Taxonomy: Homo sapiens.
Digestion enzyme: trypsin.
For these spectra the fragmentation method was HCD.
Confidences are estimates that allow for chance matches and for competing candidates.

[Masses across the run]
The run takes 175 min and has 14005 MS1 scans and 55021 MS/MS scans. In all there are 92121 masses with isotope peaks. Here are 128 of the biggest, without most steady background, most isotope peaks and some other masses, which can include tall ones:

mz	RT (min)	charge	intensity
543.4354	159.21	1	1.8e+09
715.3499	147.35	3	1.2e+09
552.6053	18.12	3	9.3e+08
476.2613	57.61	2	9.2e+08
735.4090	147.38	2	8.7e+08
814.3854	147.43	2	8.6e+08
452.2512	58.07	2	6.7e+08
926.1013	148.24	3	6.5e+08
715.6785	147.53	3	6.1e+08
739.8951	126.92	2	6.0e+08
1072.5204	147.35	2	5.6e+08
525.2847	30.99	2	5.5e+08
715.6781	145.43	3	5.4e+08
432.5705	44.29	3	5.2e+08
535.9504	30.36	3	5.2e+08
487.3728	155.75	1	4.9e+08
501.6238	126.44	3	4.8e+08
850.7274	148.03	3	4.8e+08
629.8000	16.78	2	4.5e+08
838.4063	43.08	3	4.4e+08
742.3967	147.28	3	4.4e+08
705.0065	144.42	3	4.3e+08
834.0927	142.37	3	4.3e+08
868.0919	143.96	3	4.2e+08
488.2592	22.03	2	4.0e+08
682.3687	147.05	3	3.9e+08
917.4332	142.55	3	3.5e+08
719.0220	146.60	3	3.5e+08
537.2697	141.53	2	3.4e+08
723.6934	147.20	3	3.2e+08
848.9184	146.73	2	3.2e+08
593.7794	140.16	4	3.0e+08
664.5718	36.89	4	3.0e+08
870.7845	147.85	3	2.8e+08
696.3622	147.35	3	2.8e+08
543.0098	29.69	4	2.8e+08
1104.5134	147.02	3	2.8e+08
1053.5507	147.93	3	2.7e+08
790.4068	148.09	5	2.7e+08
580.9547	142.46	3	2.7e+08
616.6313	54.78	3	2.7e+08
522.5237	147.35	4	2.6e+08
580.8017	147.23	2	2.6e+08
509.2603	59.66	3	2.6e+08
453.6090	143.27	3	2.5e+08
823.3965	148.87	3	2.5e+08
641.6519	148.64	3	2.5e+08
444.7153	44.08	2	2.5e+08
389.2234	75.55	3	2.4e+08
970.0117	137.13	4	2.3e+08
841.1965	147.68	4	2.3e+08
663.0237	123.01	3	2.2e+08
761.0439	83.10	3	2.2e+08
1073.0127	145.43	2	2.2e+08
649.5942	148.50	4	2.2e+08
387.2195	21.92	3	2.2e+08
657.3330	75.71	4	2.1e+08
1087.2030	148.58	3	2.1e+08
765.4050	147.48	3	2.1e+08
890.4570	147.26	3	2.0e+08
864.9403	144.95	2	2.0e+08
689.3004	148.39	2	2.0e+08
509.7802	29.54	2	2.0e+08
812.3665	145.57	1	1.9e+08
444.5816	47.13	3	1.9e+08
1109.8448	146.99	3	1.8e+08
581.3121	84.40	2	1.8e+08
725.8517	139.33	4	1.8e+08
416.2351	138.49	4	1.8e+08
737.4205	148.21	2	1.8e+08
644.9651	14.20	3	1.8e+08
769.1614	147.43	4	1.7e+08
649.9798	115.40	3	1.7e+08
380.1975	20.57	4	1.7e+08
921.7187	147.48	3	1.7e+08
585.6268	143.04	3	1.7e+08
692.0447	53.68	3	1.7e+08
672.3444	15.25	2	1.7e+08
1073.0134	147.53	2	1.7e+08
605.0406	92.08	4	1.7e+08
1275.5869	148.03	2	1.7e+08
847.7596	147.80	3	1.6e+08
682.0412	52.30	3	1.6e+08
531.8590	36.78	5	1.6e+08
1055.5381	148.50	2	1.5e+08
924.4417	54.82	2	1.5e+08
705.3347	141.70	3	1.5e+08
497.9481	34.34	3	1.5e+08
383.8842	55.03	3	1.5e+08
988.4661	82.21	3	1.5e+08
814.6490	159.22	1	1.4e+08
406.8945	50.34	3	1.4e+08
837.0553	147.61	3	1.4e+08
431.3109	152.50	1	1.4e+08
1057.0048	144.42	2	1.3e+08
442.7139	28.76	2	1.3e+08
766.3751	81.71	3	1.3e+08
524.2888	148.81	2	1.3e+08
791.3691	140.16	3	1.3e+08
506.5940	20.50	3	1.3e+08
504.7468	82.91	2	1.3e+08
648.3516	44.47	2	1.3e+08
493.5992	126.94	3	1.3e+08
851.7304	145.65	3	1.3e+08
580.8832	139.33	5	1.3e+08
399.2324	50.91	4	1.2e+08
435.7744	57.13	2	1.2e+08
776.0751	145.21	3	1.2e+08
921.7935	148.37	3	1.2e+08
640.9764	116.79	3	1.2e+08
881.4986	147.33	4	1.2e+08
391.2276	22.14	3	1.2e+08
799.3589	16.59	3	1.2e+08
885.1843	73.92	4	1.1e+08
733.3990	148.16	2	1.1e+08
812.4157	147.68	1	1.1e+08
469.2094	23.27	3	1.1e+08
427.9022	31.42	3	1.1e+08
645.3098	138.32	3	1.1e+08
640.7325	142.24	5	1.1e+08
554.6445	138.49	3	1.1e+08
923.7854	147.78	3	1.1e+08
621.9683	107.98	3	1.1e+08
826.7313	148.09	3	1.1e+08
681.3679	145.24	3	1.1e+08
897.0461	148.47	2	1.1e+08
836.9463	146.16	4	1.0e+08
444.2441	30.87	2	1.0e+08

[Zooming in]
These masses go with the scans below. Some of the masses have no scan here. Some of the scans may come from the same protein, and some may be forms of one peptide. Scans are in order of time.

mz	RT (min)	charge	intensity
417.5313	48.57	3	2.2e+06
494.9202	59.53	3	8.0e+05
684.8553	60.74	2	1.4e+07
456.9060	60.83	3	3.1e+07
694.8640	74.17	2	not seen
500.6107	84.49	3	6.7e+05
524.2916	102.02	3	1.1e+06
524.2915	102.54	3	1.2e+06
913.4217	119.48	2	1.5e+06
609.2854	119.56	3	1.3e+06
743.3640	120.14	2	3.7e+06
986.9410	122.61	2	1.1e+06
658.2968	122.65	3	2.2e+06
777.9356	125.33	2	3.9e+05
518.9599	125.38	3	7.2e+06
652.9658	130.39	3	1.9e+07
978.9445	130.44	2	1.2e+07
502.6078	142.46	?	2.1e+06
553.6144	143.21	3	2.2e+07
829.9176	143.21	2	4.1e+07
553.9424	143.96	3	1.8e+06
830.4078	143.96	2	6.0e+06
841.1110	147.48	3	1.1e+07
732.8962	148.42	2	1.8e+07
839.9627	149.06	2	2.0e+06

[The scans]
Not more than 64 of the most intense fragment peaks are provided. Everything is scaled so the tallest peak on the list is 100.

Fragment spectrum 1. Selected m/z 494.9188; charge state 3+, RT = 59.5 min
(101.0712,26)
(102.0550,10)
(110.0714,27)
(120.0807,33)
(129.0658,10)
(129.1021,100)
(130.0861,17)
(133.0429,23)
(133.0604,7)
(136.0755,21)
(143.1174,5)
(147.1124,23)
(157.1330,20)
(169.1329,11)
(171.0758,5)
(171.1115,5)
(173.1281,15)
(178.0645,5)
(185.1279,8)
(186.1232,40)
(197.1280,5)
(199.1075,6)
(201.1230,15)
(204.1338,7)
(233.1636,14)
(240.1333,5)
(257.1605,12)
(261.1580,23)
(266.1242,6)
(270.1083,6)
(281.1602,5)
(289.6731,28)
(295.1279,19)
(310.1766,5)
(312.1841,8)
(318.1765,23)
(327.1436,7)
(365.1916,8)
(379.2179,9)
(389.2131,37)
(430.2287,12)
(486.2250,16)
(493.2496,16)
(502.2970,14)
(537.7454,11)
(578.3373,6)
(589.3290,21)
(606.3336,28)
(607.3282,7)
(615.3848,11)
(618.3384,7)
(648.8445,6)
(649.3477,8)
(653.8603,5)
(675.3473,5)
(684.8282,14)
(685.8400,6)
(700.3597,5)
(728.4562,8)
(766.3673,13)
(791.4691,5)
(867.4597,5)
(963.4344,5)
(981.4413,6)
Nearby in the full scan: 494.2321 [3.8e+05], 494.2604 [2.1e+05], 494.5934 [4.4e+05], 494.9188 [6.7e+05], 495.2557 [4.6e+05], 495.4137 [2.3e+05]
Leading candidate: GAVHQLC[Carbamidomethyl]QSLAGKN [99%]
Protein: Dihydropteridine reductase (QDPR, P09417)
Labelled peaks:
ion	m/z
a(2)	101.0712
immonium H	110.0714
b(2)	129.0658
immonium C(cam)	133.0429
y(1)	133.0604
internal AGK	257.1605
y(2)	261.1580
y(3)	318.1765
b(4)	365.1916
y(4)	389.2131
b(5)	493.2496
y(5)	502.2970
a(6)	578.3373
y(6)	589.3290
b(6)	606.3336
y(7)-NH3	700.3597
b(7)	766.3673

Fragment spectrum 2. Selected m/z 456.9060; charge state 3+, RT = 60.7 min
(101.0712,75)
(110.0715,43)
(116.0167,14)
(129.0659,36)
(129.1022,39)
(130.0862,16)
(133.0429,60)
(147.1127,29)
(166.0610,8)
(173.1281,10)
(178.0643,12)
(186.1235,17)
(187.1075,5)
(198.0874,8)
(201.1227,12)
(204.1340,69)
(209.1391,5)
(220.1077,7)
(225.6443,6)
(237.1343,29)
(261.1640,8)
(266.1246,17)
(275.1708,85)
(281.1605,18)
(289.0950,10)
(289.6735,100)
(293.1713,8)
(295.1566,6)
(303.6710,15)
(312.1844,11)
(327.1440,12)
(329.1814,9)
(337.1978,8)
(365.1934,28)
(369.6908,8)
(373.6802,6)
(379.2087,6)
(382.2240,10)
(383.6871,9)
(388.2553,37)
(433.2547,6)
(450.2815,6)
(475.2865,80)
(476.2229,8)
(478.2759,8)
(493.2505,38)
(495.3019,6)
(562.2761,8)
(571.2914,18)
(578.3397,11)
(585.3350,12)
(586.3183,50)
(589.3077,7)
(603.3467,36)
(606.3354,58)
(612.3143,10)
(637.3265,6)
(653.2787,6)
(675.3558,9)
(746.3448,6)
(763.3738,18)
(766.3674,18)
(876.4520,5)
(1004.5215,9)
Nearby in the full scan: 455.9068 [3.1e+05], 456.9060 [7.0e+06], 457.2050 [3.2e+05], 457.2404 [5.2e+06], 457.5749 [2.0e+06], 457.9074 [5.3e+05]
Relative to scan 1, this peptide measures about 114.04 Da lighter. Recurring here: that scan's b(2), b(4), b(5), b(6) and b(7). Moved by the same mass: scan 1's y(3) to 204.1340 (y(2) here), y(4) to 275.1708 (y(3) here), y(5) to 388.2553 (y(4) here), y(6) to 475.2865 (y(5) here).
Leading candidate: GAVHQLC[Carbamidomethyl]QSLAGK [99%]
Protein: Dihydropteridine reductase (QDPR, P09417)
Labelled peaks:
ion	m/z
a(2)	101.0712
immonium H	110.0715
b(2)	129.0659
y(1)-H2O	129.1022
y(1)-NH3	130.0862
immonium C(cam)	133.0429
y(1)	147.1127
internal SL-CO	173.1281
y(2)-H2O	186.1235
y(2)-NH3	187.1075
internal SL	201.1227
y(2)	204.1340
internal VH-CO	209.1391
internal VH	237.1343
internal HQ	266.1246
y(3)	275.1708
internal C[Carbamidomethyl]Q	289.0950
y(6)-H2O 2+	293.1713
b(6)-NH3 2+	295.1566
b(6) 2+	303.6710
internal QSL	329.1814
a(4)	337.1978
b(4)	365.1934
y(7)-NH3 2+	373.6802
internal HQL	379.2087
b(7) 2+	383.6871
y(4)	388.2553
y(5)	475.2865
b(5)-NH3	476.2229
internal VHQL	478.2759
b(5)	493.2505
y(10) 2+	571.2914
a(6)	578.3397
y(6)-H2O	585.3350
y(6)-NH3	586.3183
b(6)-NH3	589.3077
y(6)	603.3467
b(6)	606.3354
y(11)-NH3 2+	612.3143
y(7)-NH3	746.3448
y(7)	763.3738
b(7)	766.3674
y(8)	876.4520
y(9)	1004.5215

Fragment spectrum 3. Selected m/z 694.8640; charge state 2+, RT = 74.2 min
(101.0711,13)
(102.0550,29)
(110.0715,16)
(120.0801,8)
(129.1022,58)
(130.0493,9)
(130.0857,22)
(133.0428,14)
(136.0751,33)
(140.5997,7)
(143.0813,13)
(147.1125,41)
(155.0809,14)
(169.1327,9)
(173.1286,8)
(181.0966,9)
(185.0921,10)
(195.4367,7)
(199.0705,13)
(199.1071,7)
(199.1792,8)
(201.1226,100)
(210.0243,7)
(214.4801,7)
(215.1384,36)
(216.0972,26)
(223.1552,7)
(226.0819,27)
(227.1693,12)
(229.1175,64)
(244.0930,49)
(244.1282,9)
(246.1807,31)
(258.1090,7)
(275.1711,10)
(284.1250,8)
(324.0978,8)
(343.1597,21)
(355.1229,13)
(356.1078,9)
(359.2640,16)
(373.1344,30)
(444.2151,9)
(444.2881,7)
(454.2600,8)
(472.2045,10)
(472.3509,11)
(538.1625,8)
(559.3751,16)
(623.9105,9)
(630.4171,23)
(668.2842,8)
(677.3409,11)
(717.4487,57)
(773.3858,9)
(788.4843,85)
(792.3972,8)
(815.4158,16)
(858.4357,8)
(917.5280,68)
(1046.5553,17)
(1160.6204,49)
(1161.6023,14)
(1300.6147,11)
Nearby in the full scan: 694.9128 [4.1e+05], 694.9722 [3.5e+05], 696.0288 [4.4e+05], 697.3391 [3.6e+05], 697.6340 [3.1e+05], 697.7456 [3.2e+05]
Leading candidate: VENEEASASIIVK [99%]
Protein: Dihydropteridine reductase (QDPR, P09417)
Labelled peaks:
ion	m/z
immonium E	102.0550
y(1)-H2O	129.1022
y(1)-NH3	130.0857
y(1)	147.1125
a(2)	201.1226
internal EN-CO	216.0972
internal EN-H2O	226.0819
b(2)	229.1175
internal EN	244.0930
y(2)	246.1807
b(3)	343.1597
internal ENE-H2O	355.1229
y(3)	359.2640
internal ENE	373.1344
b(4)	472.2045
y(4)	472.3509
y(5)	559.3751
y(6)	630.4171
y(7)	717.4487
y(8)	788.4843
y(9)	917.5280
y(11)	1160.6204

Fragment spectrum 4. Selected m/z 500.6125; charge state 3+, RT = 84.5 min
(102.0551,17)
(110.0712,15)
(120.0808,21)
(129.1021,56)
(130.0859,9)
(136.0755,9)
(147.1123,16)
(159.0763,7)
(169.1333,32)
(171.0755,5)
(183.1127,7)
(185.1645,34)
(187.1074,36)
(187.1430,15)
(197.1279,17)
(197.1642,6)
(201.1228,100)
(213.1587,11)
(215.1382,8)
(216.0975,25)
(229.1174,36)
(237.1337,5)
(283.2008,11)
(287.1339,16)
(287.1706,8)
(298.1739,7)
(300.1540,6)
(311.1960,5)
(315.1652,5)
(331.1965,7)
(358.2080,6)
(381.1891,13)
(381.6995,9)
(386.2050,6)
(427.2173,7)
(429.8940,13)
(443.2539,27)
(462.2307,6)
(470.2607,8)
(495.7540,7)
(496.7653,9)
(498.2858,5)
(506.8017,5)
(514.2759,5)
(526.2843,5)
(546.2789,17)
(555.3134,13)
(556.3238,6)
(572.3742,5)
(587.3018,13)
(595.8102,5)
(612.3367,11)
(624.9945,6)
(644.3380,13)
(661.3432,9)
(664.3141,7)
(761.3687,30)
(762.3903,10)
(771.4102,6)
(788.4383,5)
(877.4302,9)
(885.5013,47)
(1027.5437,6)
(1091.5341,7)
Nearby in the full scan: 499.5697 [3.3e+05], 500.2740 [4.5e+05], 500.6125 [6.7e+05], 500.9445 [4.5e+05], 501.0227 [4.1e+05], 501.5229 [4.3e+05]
Leading candidate: VLPVTLDTPM[Oxidation]NRK [85%]; VLPVTLDTP[Oxidation]MNRK [15%]
Protein: Dihydropteridine reductase (QDPR, P09417)
Labelled peaks, taking the likeliest candidate:
ion	m/z
y(1)-H2O	129.1021
y(1)-NH3	130.0859
y(1)	147.1123
a(2)	185.1645
b(2)	213.1587
y(6) 2+	381.6995
y(11) 3+	429.8940
y(8) 2+	495.7540
y(9)-CH4SO 2+	514.2759
y(9) 2+	546.2789
y(10)-NH3 2+	587.3018
y(10) 2+	595.8102
y(11)-CH4SO 2+	612.3367
y(11) 2+	644.3380
y(5)	661.3432
y(6)	762.3903
y(9)-CH4SO	1027.5437

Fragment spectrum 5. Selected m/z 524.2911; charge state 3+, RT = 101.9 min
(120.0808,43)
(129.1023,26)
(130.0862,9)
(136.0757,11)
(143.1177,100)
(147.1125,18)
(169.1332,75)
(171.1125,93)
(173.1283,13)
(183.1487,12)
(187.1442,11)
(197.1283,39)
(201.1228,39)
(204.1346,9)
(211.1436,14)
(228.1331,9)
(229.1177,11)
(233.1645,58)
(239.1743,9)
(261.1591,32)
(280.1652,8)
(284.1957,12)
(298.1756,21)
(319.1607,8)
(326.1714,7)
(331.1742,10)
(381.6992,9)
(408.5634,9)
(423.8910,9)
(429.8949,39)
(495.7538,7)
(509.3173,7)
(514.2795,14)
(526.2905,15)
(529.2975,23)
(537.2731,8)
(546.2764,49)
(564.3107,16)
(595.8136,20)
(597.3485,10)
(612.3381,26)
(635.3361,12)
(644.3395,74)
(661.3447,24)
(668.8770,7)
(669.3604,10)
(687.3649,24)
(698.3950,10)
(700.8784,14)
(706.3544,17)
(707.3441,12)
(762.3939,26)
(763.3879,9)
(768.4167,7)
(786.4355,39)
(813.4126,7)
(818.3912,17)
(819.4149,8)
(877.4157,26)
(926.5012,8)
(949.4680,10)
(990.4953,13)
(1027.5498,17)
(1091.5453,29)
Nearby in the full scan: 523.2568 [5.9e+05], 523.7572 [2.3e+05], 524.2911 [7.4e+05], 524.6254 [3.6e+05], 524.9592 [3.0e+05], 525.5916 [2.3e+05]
Relative to scan 4, the neutral mass is about 71.04 Da heavier. Shared peaks include scan 4's y(5), y(6), y(6) 2+, y(8) 2+, y(9) 2+, y(10) 2+, y(11) 2+ and y(11) 3+. Shifted by that mass: scan 4's b(2) to 284.1957 (b(3) here).
Leading candidate: AVLPVTLDTPM[Oxidation]NRK [80%]; AVLPVTLDTP[Oxidation]MNRK [15%]
Protein: Dihydropteridine reductase (QDPR, P09417)
Labelled peaks, taking the likeliest candidate:
ion	m/z
y(1)-H2O	129.1023
y(1)-NH3	130.0862
a(2)	143.1177
y(1)	147.1125
internal PV-CO	169.1332
b(2)	171.1125
internal VT-CO	173.1283
internal LP-CO	183.1487
internal PV	197.1283
internal VT	201.1228
internal LP	211.1436
internal LD	229.1177
internal PVT-H2O	280.1652
b(3)	284.1957
internal PVT	298.1756
y(5) 2+	331.1742
y(6) 2+	381.6992
y(11) 3+	429.8949
y(8) 2+	495.7538
y(9)-CH4SO 2+	514.2795
y(9)-H2O 2+	537.2731
y(9) 2+	546.2764
y(10) 2+	595.8136
y(5)-CH4SO	597.3485
y(11)-CH4SO 2+	612.3381
y(11)-H2O 2+	635.3361
y(11) 2+	644.3395
y(5)	661.3447
y(12)-CH4SO 2+	668.8770
y(6)-CH4SO	698.3950
y(12) 2+	700.8784
y(6)	762.3939
y(7)	877.4157
y(8)-CH4SO	926.5012
y(8)	990.4953
y(9)-CH4SO	1027.5498
y(9)	1091.5453

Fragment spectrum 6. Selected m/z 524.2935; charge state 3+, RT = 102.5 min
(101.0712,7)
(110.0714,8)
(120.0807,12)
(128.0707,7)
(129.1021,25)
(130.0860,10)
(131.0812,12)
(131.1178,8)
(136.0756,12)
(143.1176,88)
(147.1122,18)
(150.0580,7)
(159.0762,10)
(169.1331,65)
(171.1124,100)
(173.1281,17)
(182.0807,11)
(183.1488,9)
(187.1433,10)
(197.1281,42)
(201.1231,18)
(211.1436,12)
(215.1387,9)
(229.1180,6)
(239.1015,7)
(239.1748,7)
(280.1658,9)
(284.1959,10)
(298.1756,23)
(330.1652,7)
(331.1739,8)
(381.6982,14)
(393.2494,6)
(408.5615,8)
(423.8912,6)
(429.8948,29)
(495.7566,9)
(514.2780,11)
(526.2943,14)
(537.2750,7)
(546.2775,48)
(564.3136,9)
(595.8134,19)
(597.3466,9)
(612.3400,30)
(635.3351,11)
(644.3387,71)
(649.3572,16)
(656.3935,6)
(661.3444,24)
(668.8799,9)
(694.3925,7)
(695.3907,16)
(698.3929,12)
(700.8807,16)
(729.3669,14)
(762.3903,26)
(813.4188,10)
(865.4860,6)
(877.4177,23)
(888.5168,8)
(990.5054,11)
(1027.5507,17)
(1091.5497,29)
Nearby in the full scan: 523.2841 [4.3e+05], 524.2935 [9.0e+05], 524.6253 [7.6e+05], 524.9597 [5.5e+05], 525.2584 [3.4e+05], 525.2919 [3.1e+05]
Compared with scan 4, the neutral mass is about 71.04 Da heavier. Recurring here: scan 4's y(5), y(6), y(6) 2+, y(8) 2+, y(9) 2+, y(10) 2+, y(11) 2+ and y(11) 3+. Moved by the same mass: scan 4's b(2) to 284.1959 (b(3) here).
Leading candidate: AVLPVTLDTPM[Oxidation]NRK [80%]; AVLPVTLDTP[Oxidation]MNRK [15%]
Protein: Dihydropteridine reductase (QDPR, P09417)
Labelled peaks, taking the likeliest candidate:
ion	m/z
y(1)-H2O	129.1021
y(1)-NH3	130.0860
a(2)	143.1176
y(1)	147.1122
internal PV-CO	169.1331
b(2)	171.1124
internal VT-CO	173.1281
internal LP-CO	183.1488
internal TL-CO	187.1433
internal PV	197.1281
internal VT	201.1231
internal LP	211.1436
internal TL	215.1387
internal LD	229.1180
internal PVT-H2O	280.1658
b(3)	284.1959
internal PVT	298.1756
internal TLD	330.1652
y(5) 2+	331.1739
y(6) 2+	381.6982
y(11) 3+	429.8948
y(8) 2+	495.7566
y(9)-CH4SO 2+	514.2780
y(9)-H2O 2+	537.2750
y(9) 2+	546.2775
y(10) 2+	595.8134
y(5)-CH4SO	597.3466
y(11)-CH4SO 2+	612.3400
y(11)-H2O 2+	635.3351
y(11) 2+	644.3387
y(5)	661.3444
y(12)-CH4SO 2+	668.8799
y(6)-CH4SO	698.3929
y(12) 2+	700.8807
y(6)	762.3903
y(7)-CH4SO	813.4188
y(7)	877.4177
y(8)	990.5054
y(9)-CH4SO	1027.5507
y(9)	1091.5497

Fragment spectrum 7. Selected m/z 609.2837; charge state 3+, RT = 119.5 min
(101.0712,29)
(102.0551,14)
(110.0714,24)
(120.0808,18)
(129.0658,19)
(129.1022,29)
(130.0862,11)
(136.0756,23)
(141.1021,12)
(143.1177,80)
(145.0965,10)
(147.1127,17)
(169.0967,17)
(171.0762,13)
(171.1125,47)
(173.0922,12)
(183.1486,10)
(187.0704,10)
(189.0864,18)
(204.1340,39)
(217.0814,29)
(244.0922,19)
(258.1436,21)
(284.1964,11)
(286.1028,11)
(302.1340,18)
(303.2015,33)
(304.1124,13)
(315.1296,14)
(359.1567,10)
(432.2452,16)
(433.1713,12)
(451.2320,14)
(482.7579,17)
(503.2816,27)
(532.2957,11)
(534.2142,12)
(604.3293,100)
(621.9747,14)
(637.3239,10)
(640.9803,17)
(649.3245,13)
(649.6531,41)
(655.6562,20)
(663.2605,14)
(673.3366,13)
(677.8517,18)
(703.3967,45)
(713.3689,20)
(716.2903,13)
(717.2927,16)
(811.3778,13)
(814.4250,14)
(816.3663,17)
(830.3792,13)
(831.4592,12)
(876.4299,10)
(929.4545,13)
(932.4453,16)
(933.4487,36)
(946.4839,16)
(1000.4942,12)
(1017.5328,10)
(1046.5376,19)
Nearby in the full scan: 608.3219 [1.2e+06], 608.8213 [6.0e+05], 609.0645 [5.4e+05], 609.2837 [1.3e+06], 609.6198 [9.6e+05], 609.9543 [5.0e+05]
Leading candidate: TDSFTEQADQVTAEVGK [99%]
Protein: Dihydropteridine reductase (QDPR, P09417)
Labelled peaks:
ion	m/z
immonium Q	101.0712
immonium E	102.0551
immonium F	120.0808
y(1)-H2O	129.1022
y(1)-NH3	130.0862
y(1)	147.1127
a(2)	189.0864
y(2)	204.1340
b(2)	217.0814
b(3)-H2O	286.1028
internal TAE	302.1340
y(3)	303.2015
b(3)	304.1124
internal QAD	315.1296
internal TEQ	359.1567
y(4)	432.2452
b(4)-H2O	433.1713
y(5)	503.2816
b(5)-H2O	534.2142
y(6)	604.3293
b(6)-H2O	663.2605
y(7)	703.3967
y(8)-NH3	814.4250
y(8)	831.4592
y(9)-NH3	929.4545
y(9)	946.4839
y(10)-NH3	1000.4942

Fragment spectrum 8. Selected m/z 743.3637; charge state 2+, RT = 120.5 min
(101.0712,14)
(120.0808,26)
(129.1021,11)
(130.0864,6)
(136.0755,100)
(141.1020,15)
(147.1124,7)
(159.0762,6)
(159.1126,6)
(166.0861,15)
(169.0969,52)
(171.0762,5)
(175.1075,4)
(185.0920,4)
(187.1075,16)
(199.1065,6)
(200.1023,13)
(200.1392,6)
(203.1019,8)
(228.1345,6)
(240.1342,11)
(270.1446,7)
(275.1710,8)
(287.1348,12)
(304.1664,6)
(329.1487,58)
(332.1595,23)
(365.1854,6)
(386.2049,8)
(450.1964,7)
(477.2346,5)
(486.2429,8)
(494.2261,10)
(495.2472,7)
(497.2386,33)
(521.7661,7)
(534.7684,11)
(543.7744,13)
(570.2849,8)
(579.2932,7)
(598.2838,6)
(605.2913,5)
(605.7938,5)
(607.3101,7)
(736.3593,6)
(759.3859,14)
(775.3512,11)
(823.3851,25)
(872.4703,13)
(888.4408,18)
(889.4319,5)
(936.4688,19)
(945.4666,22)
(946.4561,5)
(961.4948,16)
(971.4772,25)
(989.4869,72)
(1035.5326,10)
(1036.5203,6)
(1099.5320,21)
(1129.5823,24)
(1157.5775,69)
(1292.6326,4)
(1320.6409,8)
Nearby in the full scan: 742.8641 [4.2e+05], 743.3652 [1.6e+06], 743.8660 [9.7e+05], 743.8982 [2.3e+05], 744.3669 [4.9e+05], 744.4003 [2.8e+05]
Leading candidate: TTEGRTELTPAYF [99%]
Protein: Dihydropteridine reductase (QDPR, P09417)
Labelled peaks:
ion	m/z
immonium F	120.0808
immonium Y	136.0755
internal PA-CO	141.1020
y(1)	166.0861
internal PA	169.0969
a(2)	175.1075
b(2)-H2O	185.0920
internal TP	199.1065
b(2)	203.1019
internal TPA	270.1446
y(2)	329.1487
internal PAY	332.1595
b(9)-H2O 2+	486.2429
b(9) 2+	495.2472
y(4)	497.2386
b(10)-H2O 2+	534.7684
b(10) 2+	543.7744
b(11)-H2O 2+	570.2849
b(11) 2+	579.2932
y(5)	598.2838
b(7)	775.3512
b(8)	888.4408
a(9)	961.4948
b(9)-H2O	971.4772
b(9)	989.4869
a(11)	1129.5823
b(11)	1157.5775
b(12)	1320.6409

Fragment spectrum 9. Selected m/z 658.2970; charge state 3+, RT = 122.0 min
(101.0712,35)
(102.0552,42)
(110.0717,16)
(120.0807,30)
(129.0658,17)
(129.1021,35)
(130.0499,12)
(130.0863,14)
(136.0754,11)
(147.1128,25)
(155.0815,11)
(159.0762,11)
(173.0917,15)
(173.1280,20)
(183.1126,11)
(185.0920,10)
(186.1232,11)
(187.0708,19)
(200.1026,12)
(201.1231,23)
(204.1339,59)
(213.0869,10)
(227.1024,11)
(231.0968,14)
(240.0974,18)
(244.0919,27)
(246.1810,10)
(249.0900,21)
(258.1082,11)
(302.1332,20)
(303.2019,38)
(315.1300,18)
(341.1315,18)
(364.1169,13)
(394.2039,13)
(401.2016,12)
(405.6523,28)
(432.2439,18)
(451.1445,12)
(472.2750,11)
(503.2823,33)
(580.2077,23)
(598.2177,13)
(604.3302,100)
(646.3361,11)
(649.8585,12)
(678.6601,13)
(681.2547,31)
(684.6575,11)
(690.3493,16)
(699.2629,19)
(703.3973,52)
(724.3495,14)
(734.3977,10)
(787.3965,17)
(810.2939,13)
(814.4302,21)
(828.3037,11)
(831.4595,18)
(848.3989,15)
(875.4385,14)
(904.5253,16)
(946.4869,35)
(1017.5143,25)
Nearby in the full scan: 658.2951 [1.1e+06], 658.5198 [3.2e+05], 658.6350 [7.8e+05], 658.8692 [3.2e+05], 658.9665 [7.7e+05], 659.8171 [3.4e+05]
Against scan 7, this peptide measures about 147.04 Da heavier. Shared peaks include scan 7's y(2), y(3), y(4), y(5), y(6), y(7), y(8) and y(9). Moved by the same mass: scan 7's b(2) to 364.1169 (b(3) here), b(3) to 451.1445 (b(4) here).
Leading candidate: M[Oxidation]TDSFTEQADQVTAEVGK [99%]
Protein: Dihydropteridine reductase (QDPR, P09417)
Labelled peaks:
ion	m/z
immonium Q	101.0712
immonium E	102.0552
immonium F	120.0807
y(1)-H2O	129.1021
y(1)-NH3	130.0863
y(1)	147.1128
internal TA-H2O	155.0815
internal AD-CO	159.0762
internal TA	173.0917
internal VT-CO	173.1280
internal VT-H2O	183.1126
b(2)-CH4SO	185.0920
y(2)-H2O	186.1232
internal AD	187.0708
internal QA	200.1026
internal VT	201.1231
y(2)	204.1339
internal TE-H2O	213.0869
internal TE	231.0968
internal EQ-H2O	240.0974
internal DQ	244.0919
b(2)	249.0900
internal EQ	258.1082
internal TAE	302.1332
y(3)	303.2019
internal QAD	315.1300
b(3)	364.1169
internal VTAE	401.2016
y(4)	432.2439
b(4)	451.1445
y(5)	503.2823
b(5)-H2O	580.2077
b(5)	598.2177
y(6)	604.3302
b(6)-H2O	681.2547
b(6)	699.2629
y(7)	703.3973
b(7)-H2O	810.2939
y(8)-NH3	814.4302
b(7)	828.3037
y(8)	831.4595
y(9)	946.4869
y(10)	1017.5143

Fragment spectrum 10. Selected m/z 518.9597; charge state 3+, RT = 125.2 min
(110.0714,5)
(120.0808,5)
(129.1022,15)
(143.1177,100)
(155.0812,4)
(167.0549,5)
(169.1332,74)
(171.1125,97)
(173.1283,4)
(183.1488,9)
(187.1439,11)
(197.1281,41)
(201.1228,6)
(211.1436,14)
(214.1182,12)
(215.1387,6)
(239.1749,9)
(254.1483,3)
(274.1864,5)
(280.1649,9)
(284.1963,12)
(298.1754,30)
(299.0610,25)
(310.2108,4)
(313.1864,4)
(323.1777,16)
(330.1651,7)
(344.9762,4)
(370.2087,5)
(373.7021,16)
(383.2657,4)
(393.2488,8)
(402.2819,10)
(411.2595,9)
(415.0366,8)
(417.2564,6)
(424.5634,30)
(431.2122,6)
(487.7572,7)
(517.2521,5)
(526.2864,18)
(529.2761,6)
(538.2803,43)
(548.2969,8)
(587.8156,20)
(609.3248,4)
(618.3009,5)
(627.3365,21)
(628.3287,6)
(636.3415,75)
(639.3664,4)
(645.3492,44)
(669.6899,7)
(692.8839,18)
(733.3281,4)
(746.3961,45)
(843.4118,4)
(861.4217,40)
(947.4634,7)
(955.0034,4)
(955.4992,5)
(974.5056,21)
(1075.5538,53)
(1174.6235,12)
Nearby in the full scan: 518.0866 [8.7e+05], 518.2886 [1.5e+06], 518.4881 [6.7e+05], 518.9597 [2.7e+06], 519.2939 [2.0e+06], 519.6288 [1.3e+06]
Leading candidate: AVLPVTLDTPMNRK [99%]
Protein: Dihydropteridine reductase (QDPR, P09417)
Labelled peaks:
ion	m/z
y(1)-H2O	129.1022
a(2)	143.1177
internal PV-CO	169.1332
b(2)	171.1125
internal VT-CO	173.1283
internal LP-CO	183.1488
internal TL-CO	187.1439
internal PV	197.1281
internal VT	201.1228
internal LP	211.1436
internal TL	215.1387
internal PVT-H2O	280.1649
b(3)	284.1963
internal PVT	298.1754
internal VLP	310.2108
y(5) 2+	323.1777
internal TLD	330.1651
y(6) 2+	373.7021
internal LPVT	411.2595
y(3)	417.2564
y(11) 3+	424.5634
y(7) 2+	431.2122
y(8) 2+	487.7572
internal PVTLD	526.2864
y(9)-H2O 2+	529.2761
y(9) 2+	538.2803
y(4)	548.2969
y(10) 2+	587.8156
y(11)-H2O 2+	627.3365
y(5)-NH3	628.3287
y(11) 2+	636.3415
y(5)	645.3492
y(12) 2+	692.8839
y(6)	746.3961
y(7)-H2O	843.4118
y(7)	861.4217
y(8)	974.5056
y(9)	1075.5538
y(10)	1174.6235

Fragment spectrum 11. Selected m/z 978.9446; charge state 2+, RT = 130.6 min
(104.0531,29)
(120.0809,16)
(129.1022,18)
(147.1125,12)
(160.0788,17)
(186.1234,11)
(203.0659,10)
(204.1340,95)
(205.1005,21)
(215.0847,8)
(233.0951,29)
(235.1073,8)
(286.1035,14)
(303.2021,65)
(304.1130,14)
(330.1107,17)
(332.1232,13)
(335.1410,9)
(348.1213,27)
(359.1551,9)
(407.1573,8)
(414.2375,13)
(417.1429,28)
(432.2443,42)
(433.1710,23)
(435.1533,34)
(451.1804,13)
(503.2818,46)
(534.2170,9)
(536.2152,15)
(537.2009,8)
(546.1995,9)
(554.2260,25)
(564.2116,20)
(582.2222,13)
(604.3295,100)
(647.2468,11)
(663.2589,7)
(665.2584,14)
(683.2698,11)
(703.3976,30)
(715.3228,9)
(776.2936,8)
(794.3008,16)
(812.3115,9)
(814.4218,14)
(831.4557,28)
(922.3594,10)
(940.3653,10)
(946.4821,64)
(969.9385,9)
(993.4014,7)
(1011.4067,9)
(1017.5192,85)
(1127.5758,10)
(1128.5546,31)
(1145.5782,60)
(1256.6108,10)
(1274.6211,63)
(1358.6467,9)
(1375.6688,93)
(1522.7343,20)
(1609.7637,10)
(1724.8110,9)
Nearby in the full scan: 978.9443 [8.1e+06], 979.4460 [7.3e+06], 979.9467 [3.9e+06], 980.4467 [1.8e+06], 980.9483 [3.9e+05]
Relative to scan 9, this peptide measures about 15.99 Da lighter. The peaks in common include that scan's y(3), y(4), y(5), y(6), y(7), y(8), y(9) and y(10). Shifted by that mass: scan 9's b(2) to 233.0951, b(3) to 348.1213, b(4) to 435.1533, b(5) to 582.2222, b(6) to 683.2698.
Leading candidate: MTDSFTEQADQVTAEVGK [99%]
Protein: Dihydropteridine reductase (QDPR, P09417)
Labelled peaks:
ion	m/z
immonium M	104.0531
immonium F	120.0809
y(1)-H2O	129.1022
y(1)	147.1125
y(2)-H2O	186.1234
internal DS	203.0659
y(2)	204.1340
a(2)	205.1005
b(2)-H2O	215.0847
b(2)	233.0951
internal SF	235.1073
internal TDS-H2O	286.1035
y(3)	303.2021
internal TDS	304.1130
b(3)-H2O	330.1107
b(3)	348.1213
internal TEQ	359.1551
a(4)	407.1573
y(4)-H2O	414.2375
b(4)-H2O	417.1429
y(4)	432.2443
b(4)	435.1533
internal TDSF	451.1804
y(5)	503.2818
a(5)	554.2260
b(5)-H2O	564.2116
b(5)	582.2222
y(6)	604.3295
b(6)-H2O	665.2584
b(6)	683.2698
y(7)	703.3976
b(7)-H2O	794.3008
b(7)	812.3115
y(8)-NH3	814.4218
y(8)	831.4557
b(8)-H2O	922.3594
b(8)	940.3653
y(9)	946.4821
precursor-H2O 2+	969.9385
b(9)-H2O	993.4014
b(9)	1011.4067
y(10)	1017.5192
y(11)-H2O	1127.5758
y(11)-NH3	1128.5546
y(11)	1145.5782
y(12)-H2O	1256.6108
y(12)	1274.6211
y(13)-NH3	1358.6467
y(13)	1375.6688
y(14)	1522.7343
y(15)	1609.7637

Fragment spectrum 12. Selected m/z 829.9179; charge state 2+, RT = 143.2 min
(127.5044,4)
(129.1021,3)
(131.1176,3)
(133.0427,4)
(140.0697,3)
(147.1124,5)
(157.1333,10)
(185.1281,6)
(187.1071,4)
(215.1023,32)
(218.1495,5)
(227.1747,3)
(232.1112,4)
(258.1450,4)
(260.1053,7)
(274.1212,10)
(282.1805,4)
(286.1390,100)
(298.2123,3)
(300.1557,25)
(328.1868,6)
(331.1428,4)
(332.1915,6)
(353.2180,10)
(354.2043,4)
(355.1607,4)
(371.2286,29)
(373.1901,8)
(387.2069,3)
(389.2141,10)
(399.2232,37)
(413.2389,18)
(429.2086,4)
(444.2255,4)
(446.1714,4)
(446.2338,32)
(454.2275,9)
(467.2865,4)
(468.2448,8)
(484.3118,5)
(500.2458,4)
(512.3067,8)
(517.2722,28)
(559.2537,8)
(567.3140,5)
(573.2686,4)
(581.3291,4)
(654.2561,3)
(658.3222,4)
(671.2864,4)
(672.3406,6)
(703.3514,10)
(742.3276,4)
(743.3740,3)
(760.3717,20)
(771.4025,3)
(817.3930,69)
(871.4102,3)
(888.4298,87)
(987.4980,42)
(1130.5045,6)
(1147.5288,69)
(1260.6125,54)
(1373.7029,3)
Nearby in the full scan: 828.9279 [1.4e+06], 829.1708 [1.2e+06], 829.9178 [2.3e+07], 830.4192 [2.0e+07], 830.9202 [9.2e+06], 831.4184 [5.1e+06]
Leading candidate: VDAILC[Carbamidomethyl]VAGGWAGGNAK [99%]
Protein: Dihydropteridine reductase (QDPR, P09417)
Labelled peaks:
ion	m/z
y(1)-H2O	129.1021
immonium C(cam)	133.0427
y(1)	147.1124
internal AI-CO	157.1333
internal AI	185.1281
a(2)	187.1071
b(2)	215.1023
y(2)	218.1495
internal IL	227.1747
internal C[Carbamidomethyl]V-CO	232.1112
a(3)	258.1450
internal C[Carbamidomethyl]V	260.1053
internal LC[Carbamidomethyl]	274.1212
b(3)	286.1390
internal AIL	298.2123
internal DAI	300.1557
internal C[Carbamidomethyl]VA	331.1428
y(3)	332.1915
a(4)	371.2286
internal LC[Carbamidomethyl]V	373.1901
internal ILC[Carbamidomethyl]	387.2069
y(4)	389.2141
b(4)	399.2232
internal DAIL	413.2389
y(5)-NH3	429.2086
internal LC[Carbamidomethyl]VA	444.2255
y(5)	446.2338
a(5)	484.3118
y(6)-NH3	500.2458
b(5)	512.3067
y(6)	517.2722
b(6)	672.3406
y(7)	703.3514
y(8)	760.3717
b(7)	771.4025
y(9)	817.3930
y(10)-NH3	871.4102
y(10)	888.4298
y(11)	987.4980
y(12)-NH3	1130.5045
y(12)	1147.5288
y(13)	1260.6125
y(14)	1373.7029

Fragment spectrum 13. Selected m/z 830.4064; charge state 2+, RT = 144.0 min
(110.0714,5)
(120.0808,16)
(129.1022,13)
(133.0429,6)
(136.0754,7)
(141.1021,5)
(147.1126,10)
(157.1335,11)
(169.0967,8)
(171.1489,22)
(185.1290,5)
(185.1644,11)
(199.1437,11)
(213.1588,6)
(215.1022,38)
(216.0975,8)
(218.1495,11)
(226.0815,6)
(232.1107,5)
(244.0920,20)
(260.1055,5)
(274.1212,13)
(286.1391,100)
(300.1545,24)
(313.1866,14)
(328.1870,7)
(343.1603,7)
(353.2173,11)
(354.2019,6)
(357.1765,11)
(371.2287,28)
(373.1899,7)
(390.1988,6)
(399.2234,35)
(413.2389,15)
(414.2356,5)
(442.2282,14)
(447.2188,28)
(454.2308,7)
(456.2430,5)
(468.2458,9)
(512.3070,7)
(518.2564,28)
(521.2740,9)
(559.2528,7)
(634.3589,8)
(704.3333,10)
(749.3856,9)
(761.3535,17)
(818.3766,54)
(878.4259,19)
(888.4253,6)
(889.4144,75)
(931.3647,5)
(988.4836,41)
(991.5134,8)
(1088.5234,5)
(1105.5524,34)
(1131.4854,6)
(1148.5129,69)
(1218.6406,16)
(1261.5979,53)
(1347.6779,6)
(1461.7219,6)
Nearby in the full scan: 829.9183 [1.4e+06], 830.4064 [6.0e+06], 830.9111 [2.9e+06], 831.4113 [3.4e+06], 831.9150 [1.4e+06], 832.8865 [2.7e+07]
Against scan 12, the neutral mass is about 0.98 Da heavier. Recurring here: that scan's b(2), b(3), b(4), b(5), y(1) and y(2). Moved by the same mass: that scan's y(4) to 390.1988, y(5) to 447.2188, y(6) to 518.2564, y(7) to 704.3333, y(8) to 761.3535.
Leading candidate: VDAILC[Carbamidomethyl]VAGGWAGGN[Deamidated]AK [95%]
Protein: Dihydropteridine reductase (QDPR, P09417)
Labelled peaks:
ion	m/z
y(1)-H2O	129.1022
immonium C(cam)	133.0429
y(1)	147.1126
internal AI-CO	157.1335
internal AI	185.1290
b(2)	215.1022
y(2)	218.1495
internal C[Carbamidomethyl]V-CO	232.1107
internal GN[Deamidated]A	244.0920
internal C[Carbamidomethyl]V	260.1055
internal LC[Carbamidomethyl]	274.1212
b(3)	286.1391
internal DAI	300.1545
a(4)	371.2287
internal LC[Carbamidomethyl]V	373.1899
y(4)	390.1988
b(4)	399.2234
internal DAIL	413.2389
y(5)	447.2188
b(5)	512.3070
y(6)	518.2564
y(7)	704.3333
y(8)	761.3535
y(9)	818.3766
y(10)	889.4144
y(11)	988.4836
y(12)-NH3	1131.4854
y(12)	1148.5129
y(13)	1261.5979

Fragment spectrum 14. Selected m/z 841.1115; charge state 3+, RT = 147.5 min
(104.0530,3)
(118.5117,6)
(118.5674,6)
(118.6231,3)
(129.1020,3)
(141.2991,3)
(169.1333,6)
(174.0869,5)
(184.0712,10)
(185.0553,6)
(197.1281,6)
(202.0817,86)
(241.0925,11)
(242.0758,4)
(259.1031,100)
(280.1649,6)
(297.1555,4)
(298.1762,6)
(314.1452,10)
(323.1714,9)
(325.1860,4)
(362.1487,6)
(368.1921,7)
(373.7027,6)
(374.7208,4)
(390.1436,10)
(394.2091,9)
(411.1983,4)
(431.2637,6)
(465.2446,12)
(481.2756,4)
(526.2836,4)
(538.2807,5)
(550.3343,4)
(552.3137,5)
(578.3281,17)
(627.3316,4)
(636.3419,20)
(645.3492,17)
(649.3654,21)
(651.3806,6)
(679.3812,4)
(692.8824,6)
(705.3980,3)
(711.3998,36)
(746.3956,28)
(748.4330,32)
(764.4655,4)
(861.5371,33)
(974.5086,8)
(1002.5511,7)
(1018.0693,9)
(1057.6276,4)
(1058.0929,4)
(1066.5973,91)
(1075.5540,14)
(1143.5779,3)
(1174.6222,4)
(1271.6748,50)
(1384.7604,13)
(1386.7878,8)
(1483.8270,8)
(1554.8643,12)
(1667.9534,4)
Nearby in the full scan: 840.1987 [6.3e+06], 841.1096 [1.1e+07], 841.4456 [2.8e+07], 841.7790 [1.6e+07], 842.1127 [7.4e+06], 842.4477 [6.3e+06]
Compared with scan 10, this peptide measures about 966.46 Da heavier. Shared peaks include scan 10's y(6), y(6) 2+, y(8), y(9), y(9) 2+, y(10), y(11) 2+ and y(12) 2+.
Leading candidate: NSGMPPGAAAIAVLPVTLDTPMNRK [99%]
Protein: Dihydropteridine reductase (QDPR, P09417)
Labelled peaks:
ion	m/z
immonium M	104.0530
y(1)-H2O	129.1020
internal PV-CO	169.1333
a(2)	174.0869
b(2)-H2O	184.0712
b(2)-NH3	185.0553
internal PV	197.1281
b(2)	202.0817
b(3)-H2O	241.0925
b(3)-NH3	242.0758
b(3)	259.1031
internal PVT-H2O	280.1649
internal PGAA	297.1555
internal PVT	298.1762
internal PPGA	323.1714
a(4)	362.1487
internal PGAAA	368.1921
y(6) 2+	373.7027
b(4)	390.1436
internal PPGAA	394.2091
internal PPGAAA	465.2446
internal PGAAAI	481.2756
internal PVTLD	526.2836
y(9) 2+	538.2807
y(11)-H2O 2+	627.3316
y(11) 2+	636.3419
y(5)	645.3492
y(12) 2+	692.8824
y(6)	746.3956
y(8)	974.5086
y(20) 2+	1018.0693
y(21)-NH3 2+	1058.0929
y(21) 2+	1066.5973
y(9)	1075.5540
y(10)	1174.6222
y(11)	1271.6748
y(12)	1384.7604
y(13)	1483.8270
y(14)	1554.8643
y(15)	1667.9534

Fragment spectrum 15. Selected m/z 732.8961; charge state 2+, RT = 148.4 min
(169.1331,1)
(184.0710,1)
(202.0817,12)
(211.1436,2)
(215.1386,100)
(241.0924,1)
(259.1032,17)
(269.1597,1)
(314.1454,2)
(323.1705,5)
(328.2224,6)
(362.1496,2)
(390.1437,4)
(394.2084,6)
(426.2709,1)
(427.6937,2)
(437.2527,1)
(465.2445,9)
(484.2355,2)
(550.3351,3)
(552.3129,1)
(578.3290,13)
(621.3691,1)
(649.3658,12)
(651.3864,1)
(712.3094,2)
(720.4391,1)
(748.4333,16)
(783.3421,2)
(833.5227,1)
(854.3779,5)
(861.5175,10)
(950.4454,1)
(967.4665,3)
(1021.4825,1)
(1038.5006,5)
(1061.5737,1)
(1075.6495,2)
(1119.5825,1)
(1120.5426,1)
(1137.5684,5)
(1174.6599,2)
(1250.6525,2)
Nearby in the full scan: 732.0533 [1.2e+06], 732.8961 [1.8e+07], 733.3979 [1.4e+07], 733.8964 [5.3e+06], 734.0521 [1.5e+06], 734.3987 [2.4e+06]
Against scan 14, this peptide measures about 1056.54 Da lighter. The peaks in common include that scan's b(2), b(3) and b(4). Moved by the same mass: scan 14's y(11) to 215.1386 (y(2) here), y(12) to 328.2224 (y(3) here).
Leading candidate: NSGMPPGAAAIAVLPV [99%]
Protein: Dihydropteridine reductase (QDPR, P09417)
Labelled peaks:
ion	m/z
b(2)-H2O	184.0710
b(2)	202.0817
internal LP	211.1436
y(2)	215.1386
b(3)-H2O	241.0924
b(3)	259.1032
internal PPGA	323.1705
y(3)	328.2224
a(4)	362.1496
b(4)	390.1437
internal PPGAA	394.2084
internal PPGAAA	465.2445
b(8)	712.3094
b(9)	783.3421
b(10)	854.3779
b(11)-NH3	950.4454
b(11)	967.4665
b(12)-NH3	1021.4825
b(12)	1038.5006
y(12)	1075.6495
b(13)-NH3	1120.5426
b(13)	1137.5684
b(14)	1250.6525

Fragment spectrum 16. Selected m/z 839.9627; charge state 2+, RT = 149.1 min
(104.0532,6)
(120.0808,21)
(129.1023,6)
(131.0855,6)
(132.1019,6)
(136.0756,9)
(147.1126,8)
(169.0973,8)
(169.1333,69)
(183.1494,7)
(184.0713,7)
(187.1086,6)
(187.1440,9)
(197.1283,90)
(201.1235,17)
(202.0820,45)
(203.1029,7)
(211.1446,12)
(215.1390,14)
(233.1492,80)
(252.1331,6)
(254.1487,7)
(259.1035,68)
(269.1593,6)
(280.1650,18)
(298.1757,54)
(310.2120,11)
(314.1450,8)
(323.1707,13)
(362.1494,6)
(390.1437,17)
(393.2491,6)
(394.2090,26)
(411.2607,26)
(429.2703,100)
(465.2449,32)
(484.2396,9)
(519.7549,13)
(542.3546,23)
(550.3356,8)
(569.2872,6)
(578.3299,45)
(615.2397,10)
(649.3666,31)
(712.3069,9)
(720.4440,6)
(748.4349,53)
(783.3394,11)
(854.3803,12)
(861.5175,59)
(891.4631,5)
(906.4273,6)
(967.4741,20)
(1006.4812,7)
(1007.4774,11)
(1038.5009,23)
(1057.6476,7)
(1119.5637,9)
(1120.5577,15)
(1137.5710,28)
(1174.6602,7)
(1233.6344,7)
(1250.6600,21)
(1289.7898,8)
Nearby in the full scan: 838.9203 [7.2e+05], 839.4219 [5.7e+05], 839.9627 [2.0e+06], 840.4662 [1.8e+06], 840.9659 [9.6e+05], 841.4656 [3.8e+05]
Against scan 15, this peptide measures about 214.13 Da heavier. Recurring here: scan 15's b(4), b(8), b(9), b(10), b(11), b(12), b(13) and b(14). Moved by the same mass: that scan's y(2) to 429.2703 (y(4) here), y(3) to 542.3546 (y(5) here), y(12) to 1289.7898 (y(14) here).
Leading candidate: NSGMPPGAAAIAVLPVTL [99%]
Protein: Dihydropteridine reductase (QDPR, P09417)
Labelled peaks:
ion	m/z
immonium M	104.0532
y(1)	132.1019
internal PV-CO	169.1333
internal LP-CO	183.1494
b(2)-H2O	184.0713
internal PV	197.1283
internal VT	201.1235
b(2)	202.0820
internal LP	211.1446
y(2)-H2O	215.1390
y(2)	233.1492
internal PPG	252.1331
b(3)	259.1035
internal PVT-H2O	280.1650
internal PVT	298.1757
internal VLP	310.2120
internal PPGA	323.1707
a(4)	362.1494
b(4)	390.1437
internal PPGAA	394.2090
y(4)-H2O	411.2607
y(4)	429.2703
internal PPGAAA	465.2449
y(5)	542.3546
b(8)	712.3069
b(9)	783.3394
b(10)	854.3803
b(11)	967.4741
b(12)	1038.5009
b(13)-H2O	1119.5637
b(13)	1137.5710
b(14)-NH3	1233.6344
b(14)	1250.6600
y(14)	1289.7898

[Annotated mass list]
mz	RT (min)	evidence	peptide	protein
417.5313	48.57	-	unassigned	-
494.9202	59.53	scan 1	GAVHQLC[Carbamidomethyl]QSLAGKN	QDPR
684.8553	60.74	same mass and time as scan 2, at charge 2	GAVHQLC[Carbamidomethyl]QSLAGK	QDPR
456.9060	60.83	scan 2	GAVHQLC[Carbamidomethyl]QSLAGK	QDPR
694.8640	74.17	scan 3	VENEEASASIIVK	QDPR
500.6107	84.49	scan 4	VLPVTLDTPM[Oxidation]NRK (site uncertain)	QDPR
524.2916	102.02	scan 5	AVLPVTLDTPM[Oxidation]NRK (site uncertain)	QDPR
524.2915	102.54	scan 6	AVLPVTLDTPM[Oxidation]NRK (site uncertain)	QDPR
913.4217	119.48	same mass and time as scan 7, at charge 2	TDSFTEQADQVTAEVGK	QDPR
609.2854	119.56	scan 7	TDSFTEQADQVTAEVGK	QDPR
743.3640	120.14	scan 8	TTEGRTELTPAYF	QDPR
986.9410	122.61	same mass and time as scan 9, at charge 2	M[Oxidation]TDSFTEQADQVTAEVGK	QDPR
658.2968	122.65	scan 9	M[Oxidation]TDSFTEQADQVTAEVGK	QDPR
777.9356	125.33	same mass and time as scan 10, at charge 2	AVLPVTLDTPMNRK	QDPR
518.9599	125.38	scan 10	AVLPVTLDTPMNRK	QDPR
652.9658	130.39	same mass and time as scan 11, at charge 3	MTDSFTEQADQVTAEVGK	QDPR
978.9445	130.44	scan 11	MTDSFTEQADQVTAEVGK	QDPR
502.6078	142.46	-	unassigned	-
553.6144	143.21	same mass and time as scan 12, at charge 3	VDAILC[Carbamidomethyl]VAGGWAGGNAK	QDPR
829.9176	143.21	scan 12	VDAILC[Carbamidomethyl]VAGGWAGGNAK	QDPR
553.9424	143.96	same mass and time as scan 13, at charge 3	VDAILC[Carbamidomethyl]VAGGWAGGN[Deamidated]AK	QDPR
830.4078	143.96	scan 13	VDAILC[Carbamidomethyl]VAGGWAGGN[Deamidated]AK	QDPR
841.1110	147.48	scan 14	NSGMPPGAAAIAVLPVTLDTPMNRK	QDPR
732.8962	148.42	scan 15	NSGMPPGAAAIAVLPV	QDPR
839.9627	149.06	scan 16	NSGMPPGAAAIAVLPVTL	QDPR

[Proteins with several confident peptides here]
- Scans 1, 2, 3, 4, 5, 6, 7, 8, 9, 10, 11, 12, 13, 14, 15 and 16: 12 peptides of Dihydropteridine reductase (QDPR, P09417). These scans cover residues 43-73, 80-96, 155-192 and 232-244 of its 244 residues.